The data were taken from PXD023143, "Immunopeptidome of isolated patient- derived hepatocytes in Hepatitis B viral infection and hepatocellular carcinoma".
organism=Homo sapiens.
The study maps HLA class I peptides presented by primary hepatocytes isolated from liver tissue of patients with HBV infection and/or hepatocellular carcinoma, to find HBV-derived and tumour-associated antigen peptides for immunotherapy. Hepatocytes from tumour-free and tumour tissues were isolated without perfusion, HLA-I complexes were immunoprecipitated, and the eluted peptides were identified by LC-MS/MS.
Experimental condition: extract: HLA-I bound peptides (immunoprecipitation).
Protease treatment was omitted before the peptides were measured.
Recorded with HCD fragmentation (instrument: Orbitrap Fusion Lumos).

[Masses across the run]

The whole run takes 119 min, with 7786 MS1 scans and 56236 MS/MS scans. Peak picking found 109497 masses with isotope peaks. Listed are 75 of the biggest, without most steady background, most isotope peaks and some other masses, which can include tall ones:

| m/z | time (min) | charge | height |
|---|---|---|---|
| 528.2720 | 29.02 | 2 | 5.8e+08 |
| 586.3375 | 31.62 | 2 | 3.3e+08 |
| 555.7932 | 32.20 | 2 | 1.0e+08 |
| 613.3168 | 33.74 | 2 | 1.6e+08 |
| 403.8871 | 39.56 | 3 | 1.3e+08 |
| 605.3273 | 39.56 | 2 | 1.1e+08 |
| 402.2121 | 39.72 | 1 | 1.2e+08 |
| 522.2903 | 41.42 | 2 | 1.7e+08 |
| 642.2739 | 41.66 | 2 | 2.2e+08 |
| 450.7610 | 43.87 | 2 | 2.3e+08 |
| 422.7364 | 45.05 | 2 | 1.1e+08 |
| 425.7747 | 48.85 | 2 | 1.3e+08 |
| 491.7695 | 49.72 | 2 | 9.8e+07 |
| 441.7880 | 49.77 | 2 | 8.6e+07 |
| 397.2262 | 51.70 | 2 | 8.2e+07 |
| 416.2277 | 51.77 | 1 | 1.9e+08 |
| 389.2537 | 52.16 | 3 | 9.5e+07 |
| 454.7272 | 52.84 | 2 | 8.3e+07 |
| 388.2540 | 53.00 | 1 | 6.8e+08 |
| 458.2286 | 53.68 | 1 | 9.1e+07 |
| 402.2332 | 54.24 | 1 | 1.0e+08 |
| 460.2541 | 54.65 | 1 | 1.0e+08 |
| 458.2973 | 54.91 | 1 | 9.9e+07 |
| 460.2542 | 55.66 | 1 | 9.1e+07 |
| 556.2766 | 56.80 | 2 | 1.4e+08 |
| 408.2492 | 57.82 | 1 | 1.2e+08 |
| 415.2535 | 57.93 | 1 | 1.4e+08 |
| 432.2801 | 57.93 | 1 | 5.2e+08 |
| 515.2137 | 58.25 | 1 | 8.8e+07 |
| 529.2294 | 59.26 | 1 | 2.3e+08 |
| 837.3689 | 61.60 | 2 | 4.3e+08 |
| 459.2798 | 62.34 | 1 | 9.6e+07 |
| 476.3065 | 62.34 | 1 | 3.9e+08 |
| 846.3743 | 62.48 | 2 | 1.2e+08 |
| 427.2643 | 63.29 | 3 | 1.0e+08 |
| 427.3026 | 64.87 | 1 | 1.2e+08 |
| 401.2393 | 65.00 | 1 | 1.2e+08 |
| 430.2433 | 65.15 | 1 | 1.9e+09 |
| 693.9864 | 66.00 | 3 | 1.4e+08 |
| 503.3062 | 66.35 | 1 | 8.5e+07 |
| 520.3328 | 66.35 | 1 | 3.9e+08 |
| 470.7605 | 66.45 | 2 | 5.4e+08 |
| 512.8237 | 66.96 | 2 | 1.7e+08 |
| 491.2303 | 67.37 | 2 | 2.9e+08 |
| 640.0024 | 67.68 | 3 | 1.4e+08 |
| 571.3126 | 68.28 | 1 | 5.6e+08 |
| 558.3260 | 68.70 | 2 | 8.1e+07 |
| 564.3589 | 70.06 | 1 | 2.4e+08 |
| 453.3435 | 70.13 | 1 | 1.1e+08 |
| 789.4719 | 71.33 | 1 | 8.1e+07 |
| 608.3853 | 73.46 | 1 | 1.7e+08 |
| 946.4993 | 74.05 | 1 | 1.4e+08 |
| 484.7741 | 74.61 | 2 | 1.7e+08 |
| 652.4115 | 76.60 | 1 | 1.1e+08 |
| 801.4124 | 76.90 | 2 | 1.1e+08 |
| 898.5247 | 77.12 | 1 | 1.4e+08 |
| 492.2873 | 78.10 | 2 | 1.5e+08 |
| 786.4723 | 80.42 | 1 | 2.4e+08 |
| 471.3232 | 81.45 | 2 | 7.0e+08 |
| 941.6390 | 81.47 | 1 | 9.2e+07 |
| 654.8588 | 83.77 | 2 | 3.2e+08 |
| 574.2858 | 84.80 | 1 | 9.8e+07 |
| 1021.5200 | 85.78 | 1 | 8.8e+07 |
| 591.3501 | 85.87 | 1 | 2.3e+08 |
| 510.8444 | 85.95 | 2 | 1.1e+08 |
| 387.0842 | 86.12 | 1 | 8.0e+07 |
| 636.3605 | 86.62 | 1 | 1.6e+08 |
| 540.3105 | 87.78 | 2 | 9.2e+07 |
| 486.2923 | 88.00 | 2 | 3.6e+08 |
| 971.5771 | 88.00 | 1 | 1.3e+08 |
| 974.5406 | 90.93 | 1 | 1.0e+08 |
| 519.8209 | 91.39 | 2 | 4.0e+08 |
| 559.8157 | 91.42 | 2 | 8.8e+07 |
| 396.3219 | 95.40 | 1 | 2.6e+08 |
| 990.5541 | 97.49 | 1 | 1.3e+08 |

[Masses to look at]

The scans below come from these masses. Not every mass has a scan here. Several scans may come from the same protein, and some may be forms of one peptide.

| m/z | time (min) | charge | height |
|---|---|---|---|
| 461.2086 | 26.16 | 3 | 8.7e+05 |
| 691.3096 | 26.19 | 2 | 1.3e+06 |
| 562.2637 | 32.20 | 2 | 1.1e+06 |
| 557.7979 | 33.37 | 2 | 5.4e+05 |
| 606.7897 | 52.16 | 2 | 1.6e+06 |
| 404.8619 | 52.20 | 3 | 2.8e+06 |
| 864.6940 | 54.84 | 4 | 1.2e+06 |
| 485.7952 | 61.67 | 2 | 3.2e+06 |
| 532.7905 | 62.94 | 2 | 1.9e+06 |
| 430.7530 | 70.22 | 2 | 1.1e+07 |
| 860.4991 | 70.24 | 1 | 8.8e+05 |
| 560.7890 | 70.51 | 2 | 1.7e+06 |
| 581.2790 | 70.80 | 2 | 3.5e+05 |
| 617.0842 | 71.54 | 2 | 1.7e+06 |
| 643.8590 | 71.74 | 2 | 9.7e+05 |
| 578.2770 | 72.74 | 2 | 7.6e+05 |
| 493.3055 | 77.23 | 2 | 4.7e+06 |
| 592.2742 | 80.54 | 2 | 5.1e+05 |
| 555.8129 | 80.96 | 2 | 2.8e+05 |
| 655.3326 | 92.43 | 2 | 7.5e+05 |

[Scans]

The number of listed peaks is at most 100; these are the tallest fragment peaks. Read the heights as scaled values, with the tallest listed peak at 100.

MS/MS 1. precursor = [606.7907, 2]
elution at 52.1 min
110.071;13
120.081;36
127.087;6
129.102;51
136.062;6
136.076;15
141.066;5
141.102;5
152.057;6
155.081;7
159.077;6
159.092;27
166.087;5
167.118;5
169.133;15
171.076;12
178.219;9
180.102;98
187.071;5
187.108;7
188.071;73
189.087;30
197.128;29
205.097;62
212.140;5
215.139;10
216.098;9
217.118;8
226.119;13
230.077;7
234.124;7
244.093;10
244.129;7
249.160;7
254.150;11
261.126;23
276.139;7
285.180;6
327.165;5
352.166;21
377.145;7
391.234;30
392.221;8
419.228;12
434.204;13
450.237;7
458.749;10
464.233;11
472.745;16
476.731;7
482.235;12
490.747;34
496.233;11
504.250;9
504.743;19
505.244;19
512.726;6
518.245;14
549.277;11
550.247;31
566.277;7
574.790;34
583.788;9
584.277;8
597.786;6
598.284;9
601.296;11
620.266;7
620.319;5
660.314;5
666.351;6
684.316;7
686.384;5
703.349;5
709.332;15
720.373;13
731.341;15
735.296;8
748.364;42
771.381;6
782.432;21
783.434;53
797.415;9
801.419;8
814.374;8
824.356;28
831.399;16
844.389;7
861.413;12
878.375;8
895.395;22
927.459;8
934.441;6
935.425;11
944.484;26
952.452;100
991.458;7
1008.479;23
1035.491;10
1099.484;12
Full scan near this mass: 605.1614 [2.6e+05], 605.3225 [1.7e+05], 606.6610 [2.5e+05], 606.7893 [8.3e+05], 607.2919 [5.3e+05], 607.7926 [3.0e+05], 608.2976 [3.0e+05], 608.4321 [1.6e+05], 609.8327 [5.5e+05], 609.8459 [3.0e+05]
Fragment annotation: 205.097 y1; 352.166 y2; 709.332 y5; 824.356 y6; 952.452 y7; 476.731 y7++; 1099.484 y8; 550.247 y8++; 261.126 b2; 504.250 b4; 861.413 b7; 1008.479 b8; 504.743 b8++; 934.441 y7-H2O; 935.425 y7-NH3; 1035.491 y8-CH4SO; 518.245 y8-CH4SO++; 197.128 b2-CH4SO; 797.415 b7-CH4SO; 844.389 b7-NH3; 944.484 b8-CH4SO; 991.458 b8-NH3; 496.233 b8-NH3++; 574.790 precursor-CH4SO++; 597.786 precursor-H2O++; 377.145 int DNF; 120.081 Imm-F; 159.092 Imm-W; 505.244 b8++ isotope
Peptide candidates:
  IM(+15.99)KDKDNFW: 99%
Source protein: Actin-related protein 2 (ACTR2, P61160)

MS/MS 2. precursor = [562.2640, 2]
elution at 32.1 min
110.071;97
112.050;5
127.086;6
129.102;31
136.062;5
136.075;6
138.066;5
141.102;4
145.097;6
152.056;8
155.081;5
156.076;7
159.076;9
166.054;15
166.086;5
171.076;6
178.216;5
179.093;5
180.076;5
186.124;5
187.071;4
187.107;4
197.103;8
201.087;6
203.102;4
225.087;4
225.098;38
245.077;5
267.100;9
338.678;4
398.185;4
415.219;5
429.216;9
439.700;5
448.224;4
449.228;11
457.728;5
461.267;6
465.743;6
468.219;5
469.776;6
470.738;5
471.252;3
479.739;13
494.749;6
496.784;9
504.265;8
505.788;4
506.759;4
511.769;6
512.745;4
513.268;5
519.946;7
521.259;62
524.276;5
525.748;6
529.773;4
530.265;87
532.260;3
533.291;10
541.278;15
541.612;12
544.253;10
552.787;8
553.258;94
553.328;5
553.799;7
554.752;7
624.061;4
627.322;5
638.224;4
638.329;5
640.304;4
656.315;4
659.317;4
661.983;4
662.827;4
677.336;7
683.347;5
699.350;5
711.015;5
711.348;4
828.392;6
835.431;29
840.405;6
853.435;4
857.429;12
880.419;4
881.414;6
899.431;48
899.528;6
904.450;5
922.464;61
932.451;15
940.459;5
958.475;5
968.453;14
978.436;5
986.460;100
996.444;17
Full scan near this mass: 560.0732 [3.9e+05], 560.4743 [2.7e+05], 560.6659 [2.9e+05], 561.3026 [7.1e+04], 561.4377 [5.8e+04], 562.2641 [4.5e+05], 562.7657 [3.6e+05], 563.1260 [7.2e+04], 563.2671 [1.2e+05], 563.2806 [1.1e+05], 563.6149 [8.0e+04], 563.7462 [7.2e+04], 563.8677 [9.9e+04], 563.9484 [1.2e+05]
Fragment annotation: 166.054 y1; 267.100 y2; 699.350 y5; 828.392 y6; 899.431 y7; 986.460 y8; 225.098 b2; 857.429 b7; 429.216 b7++; 958.475 b8; 479.739 b8++; 203.102 y2-CH4SO; 835.431 y7-CH4SO; 881.414 y7-H2O; 922.464 y8-CH4SO; 968.453 y8-H2O; 677.336 b6-NH3; 338.678 b6-H2O++; 840.405 b7-NH3; 940.459 b8-H2O; 470.738 b8-H2O++; 197.103 a2; 530.265 precursor-CH4SO++; 553.258 precursor-H2O++; 159.076 int SA; 201.087 int AE; 110.071 Imm-H; 136.075 Imm-Y
Peptide candidates:
  HSAERLYTM(+15.99): 99%
Source protein: Cytochrome P450 2E1 (CYP2E1, P05181)

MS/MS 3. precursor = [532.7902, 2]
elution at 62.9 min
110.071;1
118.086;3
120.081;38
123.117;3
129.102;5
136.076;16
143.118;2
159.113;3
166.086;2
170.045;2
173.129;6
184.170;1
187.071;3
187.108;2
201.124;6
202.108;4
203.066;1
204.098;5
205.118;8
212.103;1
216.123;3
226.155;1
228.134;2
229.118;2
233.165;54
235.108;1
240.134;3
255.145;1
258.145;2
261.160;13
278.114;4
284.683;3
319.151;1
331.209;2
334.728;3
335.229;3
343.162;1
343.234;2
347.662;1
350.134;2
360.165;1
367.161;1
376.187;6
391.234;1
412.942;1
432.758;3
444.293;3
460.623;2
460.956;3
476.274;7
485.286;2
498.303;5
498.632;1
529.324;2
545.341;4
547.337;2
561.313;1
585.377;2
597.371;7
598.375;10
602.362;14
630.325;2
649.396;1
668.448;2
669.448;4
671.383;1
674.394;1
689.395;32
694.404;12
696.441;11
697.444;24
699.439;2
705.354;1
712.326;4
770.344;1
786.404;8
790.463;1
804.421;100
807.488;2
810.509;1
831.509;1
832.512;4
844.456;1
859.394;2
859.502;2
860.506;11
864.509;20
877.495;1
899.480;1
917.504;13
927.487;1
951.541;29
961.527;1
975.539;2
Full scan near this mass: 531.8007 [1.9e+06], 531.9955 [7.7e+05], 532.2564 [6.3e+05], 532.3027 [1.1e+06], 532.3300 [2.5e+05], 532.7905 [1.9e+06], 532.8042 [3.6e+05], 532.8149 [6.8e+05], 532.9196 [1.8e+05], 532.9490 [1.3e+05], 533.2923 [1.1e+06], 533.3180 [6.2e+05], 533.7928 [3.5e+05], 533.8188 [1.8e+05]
Fragment annotation: 118.086 y1; 331.209 y3; 444.293 y4; 545.341 y5; 602.362 y6; 689.395 y7; 804.421 y8; 917.504 y9; 261.160 b2; 376.187 b3; 671.383 y7-H2O; 786.404 y8-H2O; 233.165 a2; 201.124 int LD-CO; 203.066 int DS; 229.118 int LD; 120.081 Imm-F
Peptide candidates:
  FLDSGTIRGV: 99%
Source protein: Tyrosine-protein kinase Fgr (FGR, P09769)

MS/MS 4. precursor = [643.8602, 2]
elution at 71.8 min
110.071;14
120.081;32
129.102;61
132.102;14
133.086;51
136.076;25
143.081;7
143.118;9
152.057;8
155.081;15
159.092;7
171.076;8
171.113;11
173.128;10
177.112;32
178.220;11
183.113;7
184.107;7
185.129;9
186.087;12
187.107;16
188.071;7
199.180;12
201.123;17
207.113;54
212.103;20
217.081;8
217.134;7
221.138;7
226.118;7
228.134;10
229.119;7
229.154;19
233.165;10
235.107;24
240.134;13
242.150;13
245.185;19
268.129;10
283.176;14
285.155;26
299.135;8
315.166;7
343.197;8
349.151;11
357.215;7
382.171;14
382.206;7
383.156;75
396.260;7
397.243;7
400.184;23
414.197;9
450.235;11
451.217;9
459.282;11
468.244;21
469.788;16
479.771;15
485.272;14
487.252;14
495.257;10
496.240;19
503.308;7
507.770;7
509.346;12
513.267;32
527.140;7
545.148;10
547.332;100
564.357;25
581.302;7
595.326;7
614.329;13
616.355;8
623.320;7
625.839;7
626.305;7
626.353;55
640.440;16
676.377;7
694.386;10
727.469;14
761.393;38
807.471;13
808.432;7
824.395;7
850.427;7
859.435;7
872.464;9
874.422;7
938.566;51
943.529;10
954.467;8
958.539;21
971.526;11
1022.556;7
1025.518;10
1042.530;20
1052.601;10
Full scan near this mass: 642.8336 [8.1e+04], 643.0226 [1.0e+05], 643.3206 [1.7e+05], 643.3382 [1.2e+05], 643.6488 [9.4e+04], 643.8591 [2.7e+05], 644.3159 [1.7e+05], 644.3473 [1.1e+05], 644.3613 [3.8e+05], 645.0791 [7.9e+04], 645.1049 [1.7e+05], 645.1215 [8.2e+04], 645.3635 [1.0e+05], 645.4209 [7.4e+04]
Fragment annotation: 132.102 y1; 245.185 y2; 640.440 y6; 727.469 y7; 938.566 y9; 469.788 y9++; 1052.601 y10; 235.107 b2; 349.151 b3; 1042.530 b10; 207.113 a2; 120.081 Imm-F
Peptide candidates:
  SFNPNSPGKILL: 98%
Source protein: Serum paraoxonase/arylesterase 1 (PON1, P27169)

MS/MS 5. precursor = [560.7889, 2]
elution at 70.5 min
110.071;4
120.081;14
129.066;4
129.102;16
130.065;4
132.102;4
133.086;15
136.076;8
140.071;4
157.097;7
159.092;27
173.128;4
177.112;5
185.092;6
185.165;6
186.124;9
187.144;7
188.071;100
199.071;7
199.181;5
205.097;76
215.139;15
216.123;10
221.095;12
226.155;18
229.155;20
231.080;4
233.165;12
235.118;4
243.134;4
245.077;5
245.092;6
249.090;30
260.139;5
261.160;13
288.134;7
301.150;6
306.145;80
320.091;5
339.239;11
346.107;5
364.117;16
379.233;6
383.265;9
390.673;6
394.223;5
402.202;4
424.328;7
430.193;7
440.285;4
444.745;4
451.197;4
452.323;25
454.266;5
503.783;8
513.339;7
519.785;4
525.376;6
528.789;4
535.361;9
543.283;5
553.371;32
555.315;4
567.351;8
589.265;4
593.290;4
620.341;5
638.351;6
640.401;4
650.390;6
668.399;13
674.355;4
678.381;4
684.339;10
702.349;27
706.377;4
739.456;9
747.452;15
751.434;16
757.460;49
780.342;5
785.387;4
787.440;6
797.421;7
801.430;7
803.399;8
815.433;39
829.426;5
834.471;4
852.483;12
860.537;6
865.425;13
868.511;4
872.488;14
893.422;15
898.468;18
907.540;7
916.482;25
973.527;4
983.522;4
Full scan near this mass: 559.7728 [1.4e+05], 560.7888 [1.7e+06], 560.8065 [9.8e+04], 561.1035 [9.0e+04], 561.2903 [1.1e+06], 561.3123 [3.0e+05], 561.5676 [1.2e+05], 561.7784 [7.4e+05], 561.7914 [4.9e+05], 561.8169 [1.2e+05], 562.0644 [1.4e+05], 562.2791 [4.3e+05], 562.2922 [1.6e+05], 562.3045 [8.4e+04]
Fragment annotation: 205.097 y1; 306.145 y2; 757.460 y6; 379.233 y6++; 872.488 y7; 973.527 y8; 249.090 b2; 364.117 b3; 589.265 b5; 702.349 b6; 815.433 b7; 916.482 b8; 288.134 y2-H2O; 739.456 y6-H2O; 185.092 b2-CH4SO; 231.080 b2-H2O; 346.107 b3-H2O; 638.351 b6-CH4SO; 684.339 b6-H2O; 751.434 b7-CH4SO; 797.421 b7-H2O; 852.483 b8-CH4SO; 898.468 b8-H2O; 221.095 a2; 674.355 a6; 787.440 a7; 528.789 precursor-CH4SO++; 339.239 int PKL; 452.323 int PKLI; 454.266 int DPKL; 553.371 int PKLIT; 159.092 Imm-W
Peptide candidates:
  M(+15.99)TDPKLITW: 99%
Source protein: Glutathione peroxidase 1 (GPX1, P07203)

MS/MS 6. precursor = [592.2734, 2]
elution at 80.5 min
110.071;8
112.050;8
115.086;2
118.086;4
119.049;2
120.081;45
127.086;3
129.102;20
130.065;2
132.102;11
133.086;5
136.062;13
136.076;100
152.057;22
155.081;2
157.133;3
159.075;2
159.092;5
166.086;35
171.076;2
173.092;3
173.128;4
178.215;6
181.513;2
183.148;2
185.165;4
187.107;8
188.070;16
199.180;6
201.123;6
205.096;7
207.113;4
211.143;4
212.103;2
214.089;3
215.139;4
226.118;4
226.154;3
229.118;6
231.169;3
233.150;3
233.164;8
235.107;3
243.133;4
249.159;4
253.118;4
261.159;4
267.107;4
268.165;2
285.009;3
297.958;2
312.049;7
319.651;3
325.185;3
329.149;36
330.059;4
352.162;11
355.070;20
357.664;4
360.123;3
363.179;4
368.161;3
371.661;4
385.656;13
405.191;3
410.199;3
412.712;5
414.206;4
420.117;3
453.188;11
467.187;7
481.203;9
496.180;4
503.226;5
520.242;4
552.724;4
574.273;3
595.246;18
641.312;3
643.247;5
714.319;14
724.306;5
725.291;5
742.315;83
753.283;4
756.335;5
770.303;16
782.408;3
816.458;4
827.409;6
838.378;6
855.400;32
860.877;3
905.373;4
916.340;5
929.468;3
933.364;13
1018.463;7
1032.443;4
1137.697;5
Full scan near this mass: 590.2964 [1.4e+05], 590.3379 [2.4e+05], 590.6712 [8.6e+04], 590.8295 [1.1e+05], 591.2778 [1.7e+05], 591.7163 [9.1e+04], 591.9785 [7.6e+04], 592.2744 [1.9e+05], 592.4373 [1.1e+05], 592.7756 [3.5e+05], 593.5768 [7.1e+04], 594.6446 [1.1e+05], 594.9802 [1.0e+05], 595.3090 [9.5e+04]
Fragment annotation: 166.086 y1; 329.149 y2; 352.162 b3; 481.203 b4; 595.246 b5; 742.315 b6; 371.661 b6++; 855.400 b7; 1018.463 b8; 724.306 b6-H2O; 725.291 b6-NH3; 838.378 b7-NH3; 187.107 a2; 714.319 a6; 827.409 a7; 233.164 int FI-CO; 261.159 int FI; 267.107 int HE; 496.180 int DHEN; 110.071 Imm-H; 120.081 Imm-F; 136.076 Imm-Y
Peptide candidates:
  VDHENFIYF: 99%
Source protein: Long-chain fatty acid transport protein 2 (SLC27A2, O14975)

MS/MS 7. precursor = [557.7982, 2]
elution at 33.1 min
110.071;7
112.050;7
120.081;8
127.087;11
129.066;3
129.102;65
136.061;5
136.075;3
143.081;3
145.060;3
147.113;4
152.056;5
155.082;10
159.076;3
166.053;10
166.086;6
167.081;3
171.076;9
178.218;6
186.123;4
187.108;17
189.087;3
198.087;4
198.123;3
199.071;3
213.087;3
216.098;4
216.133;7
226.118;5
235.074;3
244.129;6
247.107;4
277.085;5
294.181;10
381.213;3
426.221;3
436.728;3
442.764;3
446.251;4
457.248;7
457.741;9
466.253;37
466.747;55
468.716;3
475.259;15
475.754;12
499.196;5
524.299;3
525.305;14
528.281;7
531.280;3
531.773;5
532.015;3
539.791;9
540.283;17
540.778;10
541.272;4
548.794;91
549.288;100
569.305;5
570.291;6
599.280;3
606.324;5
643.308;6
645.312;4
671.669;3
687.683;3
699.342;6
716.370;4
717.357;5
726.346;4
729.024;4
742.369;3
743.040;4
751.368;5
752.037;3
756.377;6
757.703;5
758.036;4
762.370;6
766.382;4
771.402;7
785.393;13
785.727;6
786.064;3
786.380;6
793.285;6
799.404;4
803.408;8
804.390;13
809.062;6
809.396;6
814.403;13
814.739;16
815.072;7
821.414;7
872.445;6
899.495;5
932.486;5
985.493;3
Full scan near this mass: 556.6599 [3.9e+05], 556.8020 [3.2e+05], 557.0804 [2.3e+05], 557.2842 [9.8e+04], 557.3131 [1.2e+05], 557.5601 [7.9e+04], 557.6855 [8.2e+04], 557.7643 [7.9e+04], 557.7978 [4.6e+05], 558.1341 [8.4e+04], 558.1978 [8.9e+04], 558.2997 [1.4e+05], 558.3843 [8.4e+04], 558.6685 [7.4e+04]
Fragment annotation: 166.086 y1; 294.181 y2; 381.213 y3; 528.281 y4; 643.308 y5; 771.402 y6; 899.495 y7; 216.098 b2; 821.414 b7; 475.259 b8++; 198.087 b2-H2O; 199.071 b2-NH3; 569.305 b5-H2O; 570.291 b5-NH3; 716.370 b6-H2O; 717.357 b6-NH3; 803.408 b7-H2O; 804.390 b7-NH3; 932.486 b8-NH3; 466.253 b8-H2O++; 466.747 b8-NH3++; 548.794 precursor-H2O++; 549.288 precursor-NH3++; 198.123 int SK-H2O; 216.133 int SK; 244.129 int KD; 120.081 Imm-F
Peptide candidates:
  QSKKDFSKF: 99%
Source protein: Protein lifeguard 4 (TMBIM4, Q9HC24)

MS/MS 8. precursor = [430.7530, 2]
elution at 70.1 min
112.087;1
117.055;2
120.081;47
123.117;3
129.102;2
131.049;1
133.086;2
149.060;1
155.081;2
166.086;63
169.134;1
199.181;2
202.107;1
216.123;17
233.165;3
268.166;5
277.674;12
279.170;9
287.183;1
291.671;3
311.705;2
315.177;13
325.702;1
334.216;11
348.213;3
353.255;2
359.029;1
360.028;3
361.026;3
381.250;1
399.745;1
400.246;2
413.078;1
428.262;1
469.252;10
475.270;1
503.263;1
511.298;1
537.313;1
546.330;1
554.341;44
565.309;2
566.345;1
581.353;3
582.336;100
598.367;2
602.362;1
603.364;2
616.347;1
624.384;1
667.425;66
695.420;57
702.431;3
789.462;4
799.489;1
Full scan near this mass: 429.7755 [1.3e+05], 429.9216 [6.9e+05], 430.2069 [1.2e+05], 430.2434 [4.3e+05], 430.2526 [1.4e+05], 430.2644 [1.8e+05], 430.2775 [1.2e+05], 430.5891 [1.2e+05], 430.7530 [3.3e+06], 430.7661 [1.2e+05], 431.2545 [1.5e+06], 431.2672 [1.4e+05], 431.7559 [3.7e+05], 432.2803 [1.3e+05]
Fragment annotation: 166.086 y1; 279.170 y2; 546.330 y5; 702.431 y6; 789.462 y7; 315.177 b3; 469.252 b5; 582.336 b6; 291.671 b6++; 695.420 b7; 348.213 b7++; 565.309 b6-NH3; 287.183 a3; 554.341 a6; 667.425 a7; 155.081 int PG; 268.166 int PGL; 381.250 int PGLL; 112.087 Imm-R-NH3; 120.081 Imm-F
Peptide candidates:
  ASRPGLLF: 99%
Source protein: Platelet factor 4 (PF4, P02776)

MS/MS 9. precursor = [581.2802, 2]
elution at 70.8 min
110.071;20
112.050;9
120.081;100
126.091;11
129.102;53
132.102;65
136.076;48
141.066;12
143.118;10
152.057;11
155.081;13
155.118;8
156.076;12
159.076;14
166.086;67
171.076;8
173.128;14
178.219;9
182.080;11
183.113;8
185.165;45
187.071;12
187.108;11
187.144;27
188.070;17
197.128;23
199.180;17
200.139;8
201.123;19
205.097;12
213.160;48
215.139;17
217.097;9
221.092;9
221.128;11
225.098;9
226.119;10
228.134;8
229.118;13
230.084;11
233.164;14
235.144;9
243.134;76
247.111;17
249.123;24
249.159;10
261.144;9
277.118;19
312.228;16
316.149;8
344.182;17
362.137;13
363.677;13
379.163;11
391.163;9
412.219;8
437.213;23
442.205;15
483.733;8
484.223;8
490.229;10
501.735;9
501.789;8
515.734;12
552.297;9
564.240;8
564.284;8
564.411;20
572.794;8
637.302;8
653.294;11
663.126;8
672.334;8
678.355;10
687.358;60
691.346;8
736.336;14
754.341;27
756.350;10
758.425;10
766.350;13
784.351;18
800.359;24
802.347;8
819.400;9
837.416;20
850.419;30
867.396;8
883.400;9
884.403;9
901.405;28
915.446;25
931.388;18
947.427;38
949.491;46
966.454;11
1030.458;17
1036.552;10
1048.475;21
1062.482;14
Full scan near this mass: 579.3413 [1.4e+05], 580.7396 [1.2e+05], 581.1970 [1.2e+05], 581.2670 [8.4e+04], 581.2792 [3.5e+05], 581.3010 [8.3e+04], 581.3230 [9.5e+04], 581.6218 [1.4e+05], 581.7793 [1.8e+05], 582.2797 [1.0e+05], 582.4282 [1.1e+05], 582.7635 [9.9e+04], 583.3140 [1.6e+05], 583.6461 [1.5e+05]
Fragment annotation: 132.102 y1; 261.144 y2; 672.334 y5; 915.446 y7; 1062.482 y8; 247.111 b2; 362.137 b3; 490.229 b4; 653.294 b5; 754.341 b6; 901.405 b7; 1030.458 b8; 515.734 b8++; 243.134 y2-H2O; 183.113 b2-CH4SO; 736.336 b6-H2O; 837.416 b7-CH4SO; 883.400 b7-H2O; 442.205 b7-H2O++; 966.454 b8-CH4SO; 391.163 int M(+15.99)DK; 120.081 Imm-F; 136.076 Imm-Y; 884.403 b7-H2O isotope
Peptide candidates:
  VM(+15.99)DKYTFEL: 99%
Source protein: Vitamin D-binding protein (GC, P02774)

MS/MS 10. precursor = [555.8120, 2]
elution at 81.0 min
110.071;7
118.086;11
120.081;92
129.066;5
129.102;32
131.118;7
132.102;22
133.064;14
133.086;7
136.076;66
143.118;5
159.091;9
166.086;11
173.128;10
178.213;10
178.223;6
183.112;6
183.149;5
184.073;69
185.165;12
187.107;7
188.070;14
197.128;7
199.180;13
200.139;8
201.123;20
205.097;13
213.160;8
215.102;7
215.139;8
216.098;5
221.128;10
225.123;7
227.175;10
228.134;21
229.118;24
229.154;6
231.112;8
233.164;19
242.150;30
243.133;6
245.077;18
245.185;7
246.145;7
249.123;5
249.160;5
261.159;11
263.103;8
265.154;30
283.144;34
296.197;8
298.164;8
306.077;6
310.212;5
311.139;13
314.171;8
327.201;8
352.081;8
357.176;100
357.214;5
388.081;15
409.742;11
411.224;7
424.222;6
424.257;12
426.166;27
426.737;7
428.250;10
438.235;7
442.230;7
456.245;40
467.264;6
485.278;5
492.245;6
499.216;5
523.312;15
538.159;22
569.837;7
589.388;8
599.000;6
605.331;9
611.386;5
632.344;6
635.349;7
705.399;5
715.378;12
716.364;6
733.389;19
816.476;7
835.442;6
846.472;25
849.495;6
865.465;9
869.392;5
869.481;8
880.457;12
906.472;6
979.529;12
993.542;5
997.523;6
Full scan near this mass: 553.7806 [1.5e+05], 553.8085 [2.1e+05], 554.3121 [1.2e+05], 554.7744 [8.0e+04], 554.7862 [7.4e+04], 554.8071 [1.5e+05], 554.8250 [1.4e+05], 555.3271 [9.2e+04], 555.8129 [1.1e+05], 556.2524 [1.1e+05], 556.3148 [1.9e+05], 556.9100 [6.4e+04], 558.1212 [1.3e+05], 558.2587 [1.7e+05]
Fragment annotation: 118.086 y1; 265.154 y2; 869.481 y7; 242.150 b2; 357.176 b3; 485.278 b4; 733.389 b6; 846.472 b7; 993.542 b8; 979.529 y8-H2O; 225.123 b2-NH3; 467.264 b4-H2O; 715.378 b6-H2O; 716.364 b6-NH3; 492.245 int DKTF; 120.081 Imm-F
Peptide candidates:
  IQDKTFIFV: 99%
Source protein: DNA helicase B (HELB, Q8NG08)

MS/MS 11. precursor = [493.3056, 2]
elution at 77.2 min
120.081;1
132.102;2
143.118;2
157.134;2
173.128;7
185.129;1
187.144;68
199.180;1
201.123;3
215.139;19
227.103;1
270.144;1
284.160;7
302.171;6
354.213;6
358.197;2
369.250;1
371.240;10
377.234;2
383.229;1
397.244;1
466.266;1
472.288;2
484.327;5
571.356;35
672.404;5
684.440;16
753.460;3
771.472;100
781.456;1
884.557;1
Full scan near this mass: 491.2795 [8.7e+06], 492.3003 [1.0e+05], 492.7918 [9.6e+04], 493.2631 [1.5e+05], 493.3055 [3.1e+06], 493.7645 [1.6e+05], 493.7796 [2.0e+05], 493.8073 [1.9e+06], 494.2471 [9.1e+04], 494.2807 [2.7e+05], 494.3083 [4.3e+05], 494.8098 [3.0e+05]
Fragment annotation: 371.240 y3; 484.327 y4; 571.356 y5; 684.440 y6; 771.472 y7; 884.557 y8; 215.139 b2; 302.171 b3; 354.213 y3-NH3; 753.460 y7-H2O; 377.234 y7-H2O++; 284.160 b3-H2O; 397.244 b4-H2O; 187.144 a2; 173.128 int LS-CO; 201.123 int LS
Peptide candidates:
  TLSLSIPRV: 99%
Source protein: Vascular endothelial growth factor receptor 3 (FLT4, P35916)

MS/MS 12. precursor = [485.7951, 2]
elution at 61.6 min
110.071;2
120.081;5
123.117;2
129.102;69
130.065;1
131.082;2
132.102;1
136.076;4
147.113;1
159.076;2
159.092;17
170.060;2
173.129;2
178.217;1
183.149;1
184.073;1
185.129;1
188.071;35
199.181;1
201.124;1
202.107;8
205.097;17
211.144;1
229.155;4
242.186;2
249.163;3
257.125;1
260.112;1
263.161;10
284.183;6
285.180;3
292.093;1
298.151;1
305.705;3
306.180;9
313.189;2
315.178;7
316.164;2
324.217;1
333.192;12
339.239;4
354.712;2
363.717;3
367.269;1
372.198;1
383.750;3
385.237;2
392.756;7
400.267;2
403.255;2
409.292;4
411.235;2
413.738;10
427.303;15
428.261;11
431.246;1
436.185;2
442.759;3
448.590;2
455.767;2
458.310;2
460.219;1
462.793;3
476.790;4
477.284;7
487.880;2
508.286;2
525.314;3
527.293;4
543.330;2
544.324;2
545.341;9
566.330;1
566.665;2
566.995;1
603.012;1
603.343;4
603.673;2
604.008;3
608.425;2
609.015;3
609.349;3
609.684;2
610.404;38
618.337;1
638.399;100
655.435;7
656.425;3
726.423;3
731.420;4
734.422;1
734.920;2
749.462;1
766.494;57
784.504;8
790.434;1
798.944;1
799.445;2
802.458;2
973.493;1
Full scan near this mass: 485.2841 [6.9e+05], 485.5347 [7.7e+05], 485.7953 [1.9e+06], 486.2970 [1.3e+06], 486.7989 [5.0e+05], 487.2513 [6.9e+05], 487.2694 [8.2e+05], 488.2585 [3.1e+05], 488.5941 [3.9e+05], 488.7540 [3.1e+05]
Fragment annotation: 205.097 y1; 333.192 y2; 543.330 y4; 159.076 b2; 315.178 b3; 428.261 b4; 525.314 b5; 263.161 b5++; 638.399 b6; 766.494 b7; 383.750 b7++; 316.164 y2-NH3; 298.151 b3-NH3; 411.235 b4-NH3; 508.286 b5-NH3; 749.462 b7-NH3; 131.082 a2; 400.267 a4; 610.404 a6; 476.790 precursor-H2O++; 477.284 precursor-NH3++; 183.149 int LP-CO; 211.144 int LP; 242.186 int LK; 339.239 int PLK; 159.092 Imm-W
Peptide candidates:
  SARLPLKW: 99%
Source protein: Vascular endothelial growth factor receptor 3 (FLT4, P35916)

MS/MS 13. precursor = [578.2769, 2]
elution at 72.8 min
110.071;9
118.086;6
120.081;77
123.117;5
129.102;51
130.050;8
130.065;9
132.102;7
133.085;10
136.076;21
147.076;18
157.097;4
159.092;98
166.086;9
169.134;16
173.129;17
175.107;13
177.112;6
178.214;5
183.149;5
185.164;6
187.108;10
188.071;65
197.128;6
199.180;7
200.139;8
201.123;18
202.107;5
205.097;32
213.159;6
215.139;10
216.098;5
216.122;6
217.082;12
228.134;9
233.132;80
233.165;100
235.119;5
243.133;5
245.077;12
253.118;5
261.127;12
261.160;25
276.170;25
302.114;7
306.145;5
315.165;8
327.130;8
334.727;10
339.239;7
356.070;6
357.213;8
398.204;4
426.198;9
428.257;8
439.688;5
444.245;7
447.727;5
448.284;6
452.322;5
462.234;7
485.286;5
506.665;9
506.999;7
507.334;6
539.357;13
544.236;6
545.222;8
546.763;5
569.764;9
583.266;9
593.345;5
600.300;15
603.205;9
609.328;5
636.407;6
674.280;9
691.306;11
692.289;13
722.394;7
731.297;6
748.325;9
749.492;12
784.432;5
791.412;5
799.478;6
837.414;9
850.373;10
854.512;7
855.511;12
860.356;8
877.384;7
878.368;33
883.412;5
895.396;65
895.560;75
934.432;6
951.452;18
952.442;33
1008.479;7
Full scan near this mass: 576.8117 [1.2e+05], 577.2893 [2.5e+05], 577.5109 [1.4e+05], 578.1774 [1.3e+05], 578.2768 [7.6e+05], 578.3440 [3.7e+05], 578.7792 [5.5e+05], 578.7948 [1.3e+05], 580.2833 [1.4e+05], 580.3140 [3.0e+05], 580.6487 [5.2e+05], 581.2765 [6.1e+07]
Fragment annotation: 205.097 y1; 748.325 y6; 895.396 y7; 1008.479 y8; 261.160 b2; 593.345 b5; 722.394 b6; 837.414 b7; 951.452 b8; 302.114 y2-NH3; 603.205 y5-NH3; 731.297 y6-NH3; 877.384 y7-H2O; 878.368 y7-NH3; 439.688 y7-NH3++; 934.432 b8-NH3; 233.165 a2; 569.764 precursor-NH3++; 315.165 int KGE; 462.234 int FKGE; 120.081 Imm-F; 159.092 Imm-W
Peptide candidates:
  FIFKGEDNW: 99%
Source protein: Ankyrin repeat domain-containing protein 13A (ANKRD13A, Q8IZ07)
Likely co-fragmented peptide: M(+15.99)IPLKISPLQ/2 at m/z 578.34, with 147.076 y1; 261.127 b2; 357.213 y3; 444.245 y4; 799.478 b7; 895.560 y8

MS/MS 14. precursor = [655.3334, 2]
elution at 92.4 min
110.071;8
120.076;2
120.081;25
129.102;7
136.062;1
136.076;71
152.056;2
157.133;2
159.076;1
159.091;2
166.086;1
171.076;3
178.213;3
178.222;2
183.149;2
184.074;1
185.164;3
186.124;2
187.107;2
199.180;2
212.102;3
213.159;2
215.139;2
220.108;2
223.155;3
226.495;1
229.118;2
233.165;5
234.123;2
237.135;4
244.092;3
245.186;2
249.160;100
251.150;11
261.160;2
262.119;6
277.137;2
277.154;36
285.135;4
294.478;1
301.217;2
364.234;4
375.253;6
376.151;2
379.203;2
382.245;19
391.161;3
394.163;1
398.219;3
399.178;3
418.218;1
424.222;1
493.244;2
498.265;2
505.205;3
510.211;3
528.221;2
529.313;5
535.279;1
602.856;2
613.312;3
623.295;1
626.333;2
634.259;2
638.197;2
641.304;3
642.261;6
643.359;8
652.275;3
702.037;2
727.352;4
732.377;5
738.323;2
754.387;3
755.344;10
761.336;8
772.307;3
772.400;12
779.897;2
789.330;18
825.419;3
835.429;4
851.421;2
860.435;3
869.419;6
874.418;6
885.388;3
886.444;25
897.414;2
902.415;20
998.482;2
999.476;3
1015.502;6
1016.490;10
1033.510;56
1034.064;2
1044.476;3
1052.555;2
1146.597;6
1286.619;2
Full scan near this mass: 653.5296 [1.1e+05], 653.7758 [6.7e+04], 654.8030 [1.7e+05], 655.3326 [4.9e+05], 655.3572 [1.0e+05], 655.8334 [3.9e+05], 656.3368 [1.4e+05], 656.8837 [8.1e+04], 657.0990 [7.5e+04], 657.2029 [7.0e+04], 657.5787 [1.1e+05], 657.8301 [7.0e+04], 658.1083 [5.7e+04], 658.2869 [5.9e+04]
Fragment annotation: 245.186 y2; 382.245 y3; 529.313 y4; 643.359 y5; 772.400 y6; 886.444 y7; 1033.510 y8; 1146.597 y9; 277.154 b2; 424.222 b3; 364.234 y3-H2O; 626.333 y5-NH3; 754.387 y6-H2O; 869.419 y7-NH3; 1015.502 y8-H2O; 1016.490 y8-NH3; 249.160 a2; 223.155 int HL-CO; 233.165 int LF-CO; 234.123 int FN-CO; 244.092 int NE; 251.150 int HL; 261.160 int LF; 262.119 int FN; 285.135 int FH; 391.161 int FNE; 398.219 int FHL; 399.178 int NFH; 505.205 int FNEN; 528.221 int ENFH; 110.071 Imm-H; 120.081 Imm-F; 136.076 Imm-Y
Peptide candidates:
  YLFNENFHLL: 99%
Source protein: Cytochrome P450 2E1 (CYP2E1, P05181)

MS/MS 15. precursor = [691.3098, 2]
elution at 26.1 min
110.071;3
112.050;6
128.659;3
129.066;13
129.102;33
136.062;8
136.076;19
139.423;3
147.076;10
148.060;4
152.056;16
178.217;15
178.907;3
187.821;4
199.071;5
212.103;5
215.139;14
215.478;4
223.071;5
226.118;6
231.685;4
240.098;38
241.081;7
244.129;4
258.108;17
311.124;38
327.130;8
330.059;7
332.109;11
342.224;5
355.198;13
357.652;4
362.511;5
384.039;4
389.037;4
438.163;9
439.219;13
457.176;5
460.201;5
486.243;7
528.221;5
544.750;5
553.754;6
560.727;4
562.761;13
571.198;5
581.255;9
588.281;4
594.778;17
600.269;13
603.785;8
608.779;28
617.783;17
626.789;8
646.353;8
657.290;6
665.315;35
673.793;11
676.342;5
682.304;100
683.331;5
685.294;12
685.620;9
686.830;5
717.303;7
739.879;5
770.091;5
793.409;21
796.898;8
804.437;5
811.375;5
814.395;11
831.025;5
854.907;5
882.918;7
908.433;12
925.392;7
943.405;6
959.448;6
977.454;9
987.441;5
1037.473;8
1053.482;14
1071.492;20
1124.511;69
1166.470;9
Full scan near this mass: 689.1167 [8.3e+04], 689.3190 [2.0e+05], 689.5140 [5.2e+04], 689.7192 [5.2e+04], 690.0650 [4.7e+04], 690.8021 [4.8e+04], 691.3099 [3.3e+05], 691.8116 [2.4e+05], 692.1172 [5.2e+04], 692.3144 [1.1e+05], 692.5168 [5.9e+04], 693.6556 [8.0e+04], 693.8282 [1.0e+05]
Fragment annotation: 148.060 y1; 311.124 y2; 439.219 y3; 665.315 y5; 793.409 y6; 908.433 y7; 1037.473 y8; 1124.511 y9; 562.761 y9++; 626.789 y10++; 258.108 b2; 717.303 b6; 943.405 b8; 1071.492 b9; 617.783 b10++; 553.754 y9-H2O++; 240.098 b2-H2O; 241.081 b2-NH3; 327.130 b3-H2O; 571.198 b5-H2O; 925.392 b8-H2O; 1053.482 b9-H2O; 608.779 b10-H2O++; 682.304 precursor-H2O++; 244.129 int DK; 332.109 int SED; 355.198 int KPE; 460.201 int SEDK; 136.076 Imm-Y
Peptide candidates:
  EQSEDKPEKYE: 99%
Source protein: Aquaporin-9 (AQP9, O43315)

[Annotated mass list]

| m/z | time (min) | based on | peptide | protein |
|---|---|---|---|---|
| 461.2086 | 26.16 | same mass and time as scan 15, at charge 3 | EQSEDKPEKYE | AQP9 |
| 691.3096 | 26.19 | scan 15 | EQSEDKPEKYE | AQP9 |
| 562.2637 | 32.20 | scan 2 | HSAERLYTM(+15.99) | CYP2E1 |
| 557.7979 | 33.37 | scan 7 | QSKKDFSKF | TMBIM4 |
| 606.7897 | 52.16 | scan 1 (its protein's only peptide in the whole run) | IM(+15.99)KDKDNFW | ACTR2 (rests on one peptide) |
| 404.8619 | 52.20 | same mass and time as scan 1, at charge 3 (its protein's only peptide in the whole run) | IM(+15.99)KDKDNFW | ACTR2 (rests on one peptide) |
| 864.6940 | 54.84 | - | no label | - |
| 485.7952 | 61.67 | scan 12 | SARLPLKW | FLT4 |
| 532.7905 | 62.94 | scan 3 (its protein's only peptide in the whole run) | FLDSGTIRGV | FGR (rests on one peptide) |
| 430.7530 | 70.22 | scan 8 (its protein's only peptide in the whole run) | ASRPGLLF | PF4 (rests on one peptide) |
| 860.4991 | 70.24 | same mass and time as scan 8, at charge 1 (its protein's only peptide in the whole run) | ASRPGLLF | PF4 (rests on one peptide) |
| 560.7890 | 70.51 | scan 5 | M(+15.99)TDPKLITW | GPX1 |
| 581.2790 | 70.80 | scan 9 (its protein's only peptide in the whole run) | VM(+15.99)DKYTFEL | GC (rests on one peptide) |
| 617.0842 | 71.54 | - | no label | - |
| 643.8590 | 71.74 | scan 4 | SFNPNSPGKILL | PON1 |
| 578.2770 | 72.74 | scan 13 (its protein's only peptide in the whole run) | FIFKGEDNW | ANKRD13A (rests on one peptide) |
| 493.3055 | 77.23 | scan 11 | TLSLSIPRV | FLT4 |
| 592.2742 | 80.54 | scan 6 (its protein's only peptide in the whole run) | VDHENFIYF | SLC27A2 (rests on one peptide) |
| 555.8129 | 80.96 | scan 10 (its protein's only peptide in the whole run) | IQDKTFIFV | HELB (rests on one peptide) |
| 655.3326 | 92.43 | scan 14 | YLFNENFHLL | CYP2E1 |

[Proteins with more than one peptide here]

- Scans 2 and 14: 2 peptides of Cytochrome P450 2E1 (CYP2E1, P05181). These scans cover residues 201-210 and 278-286 of its 493 residues.
- Scans 11 and 12: 2 peptides of Vascular endothelial growth factor receptor 3 (FLT4, P35916). These scans cover residues 635-643 and 1073-1080 of its 1363 residues.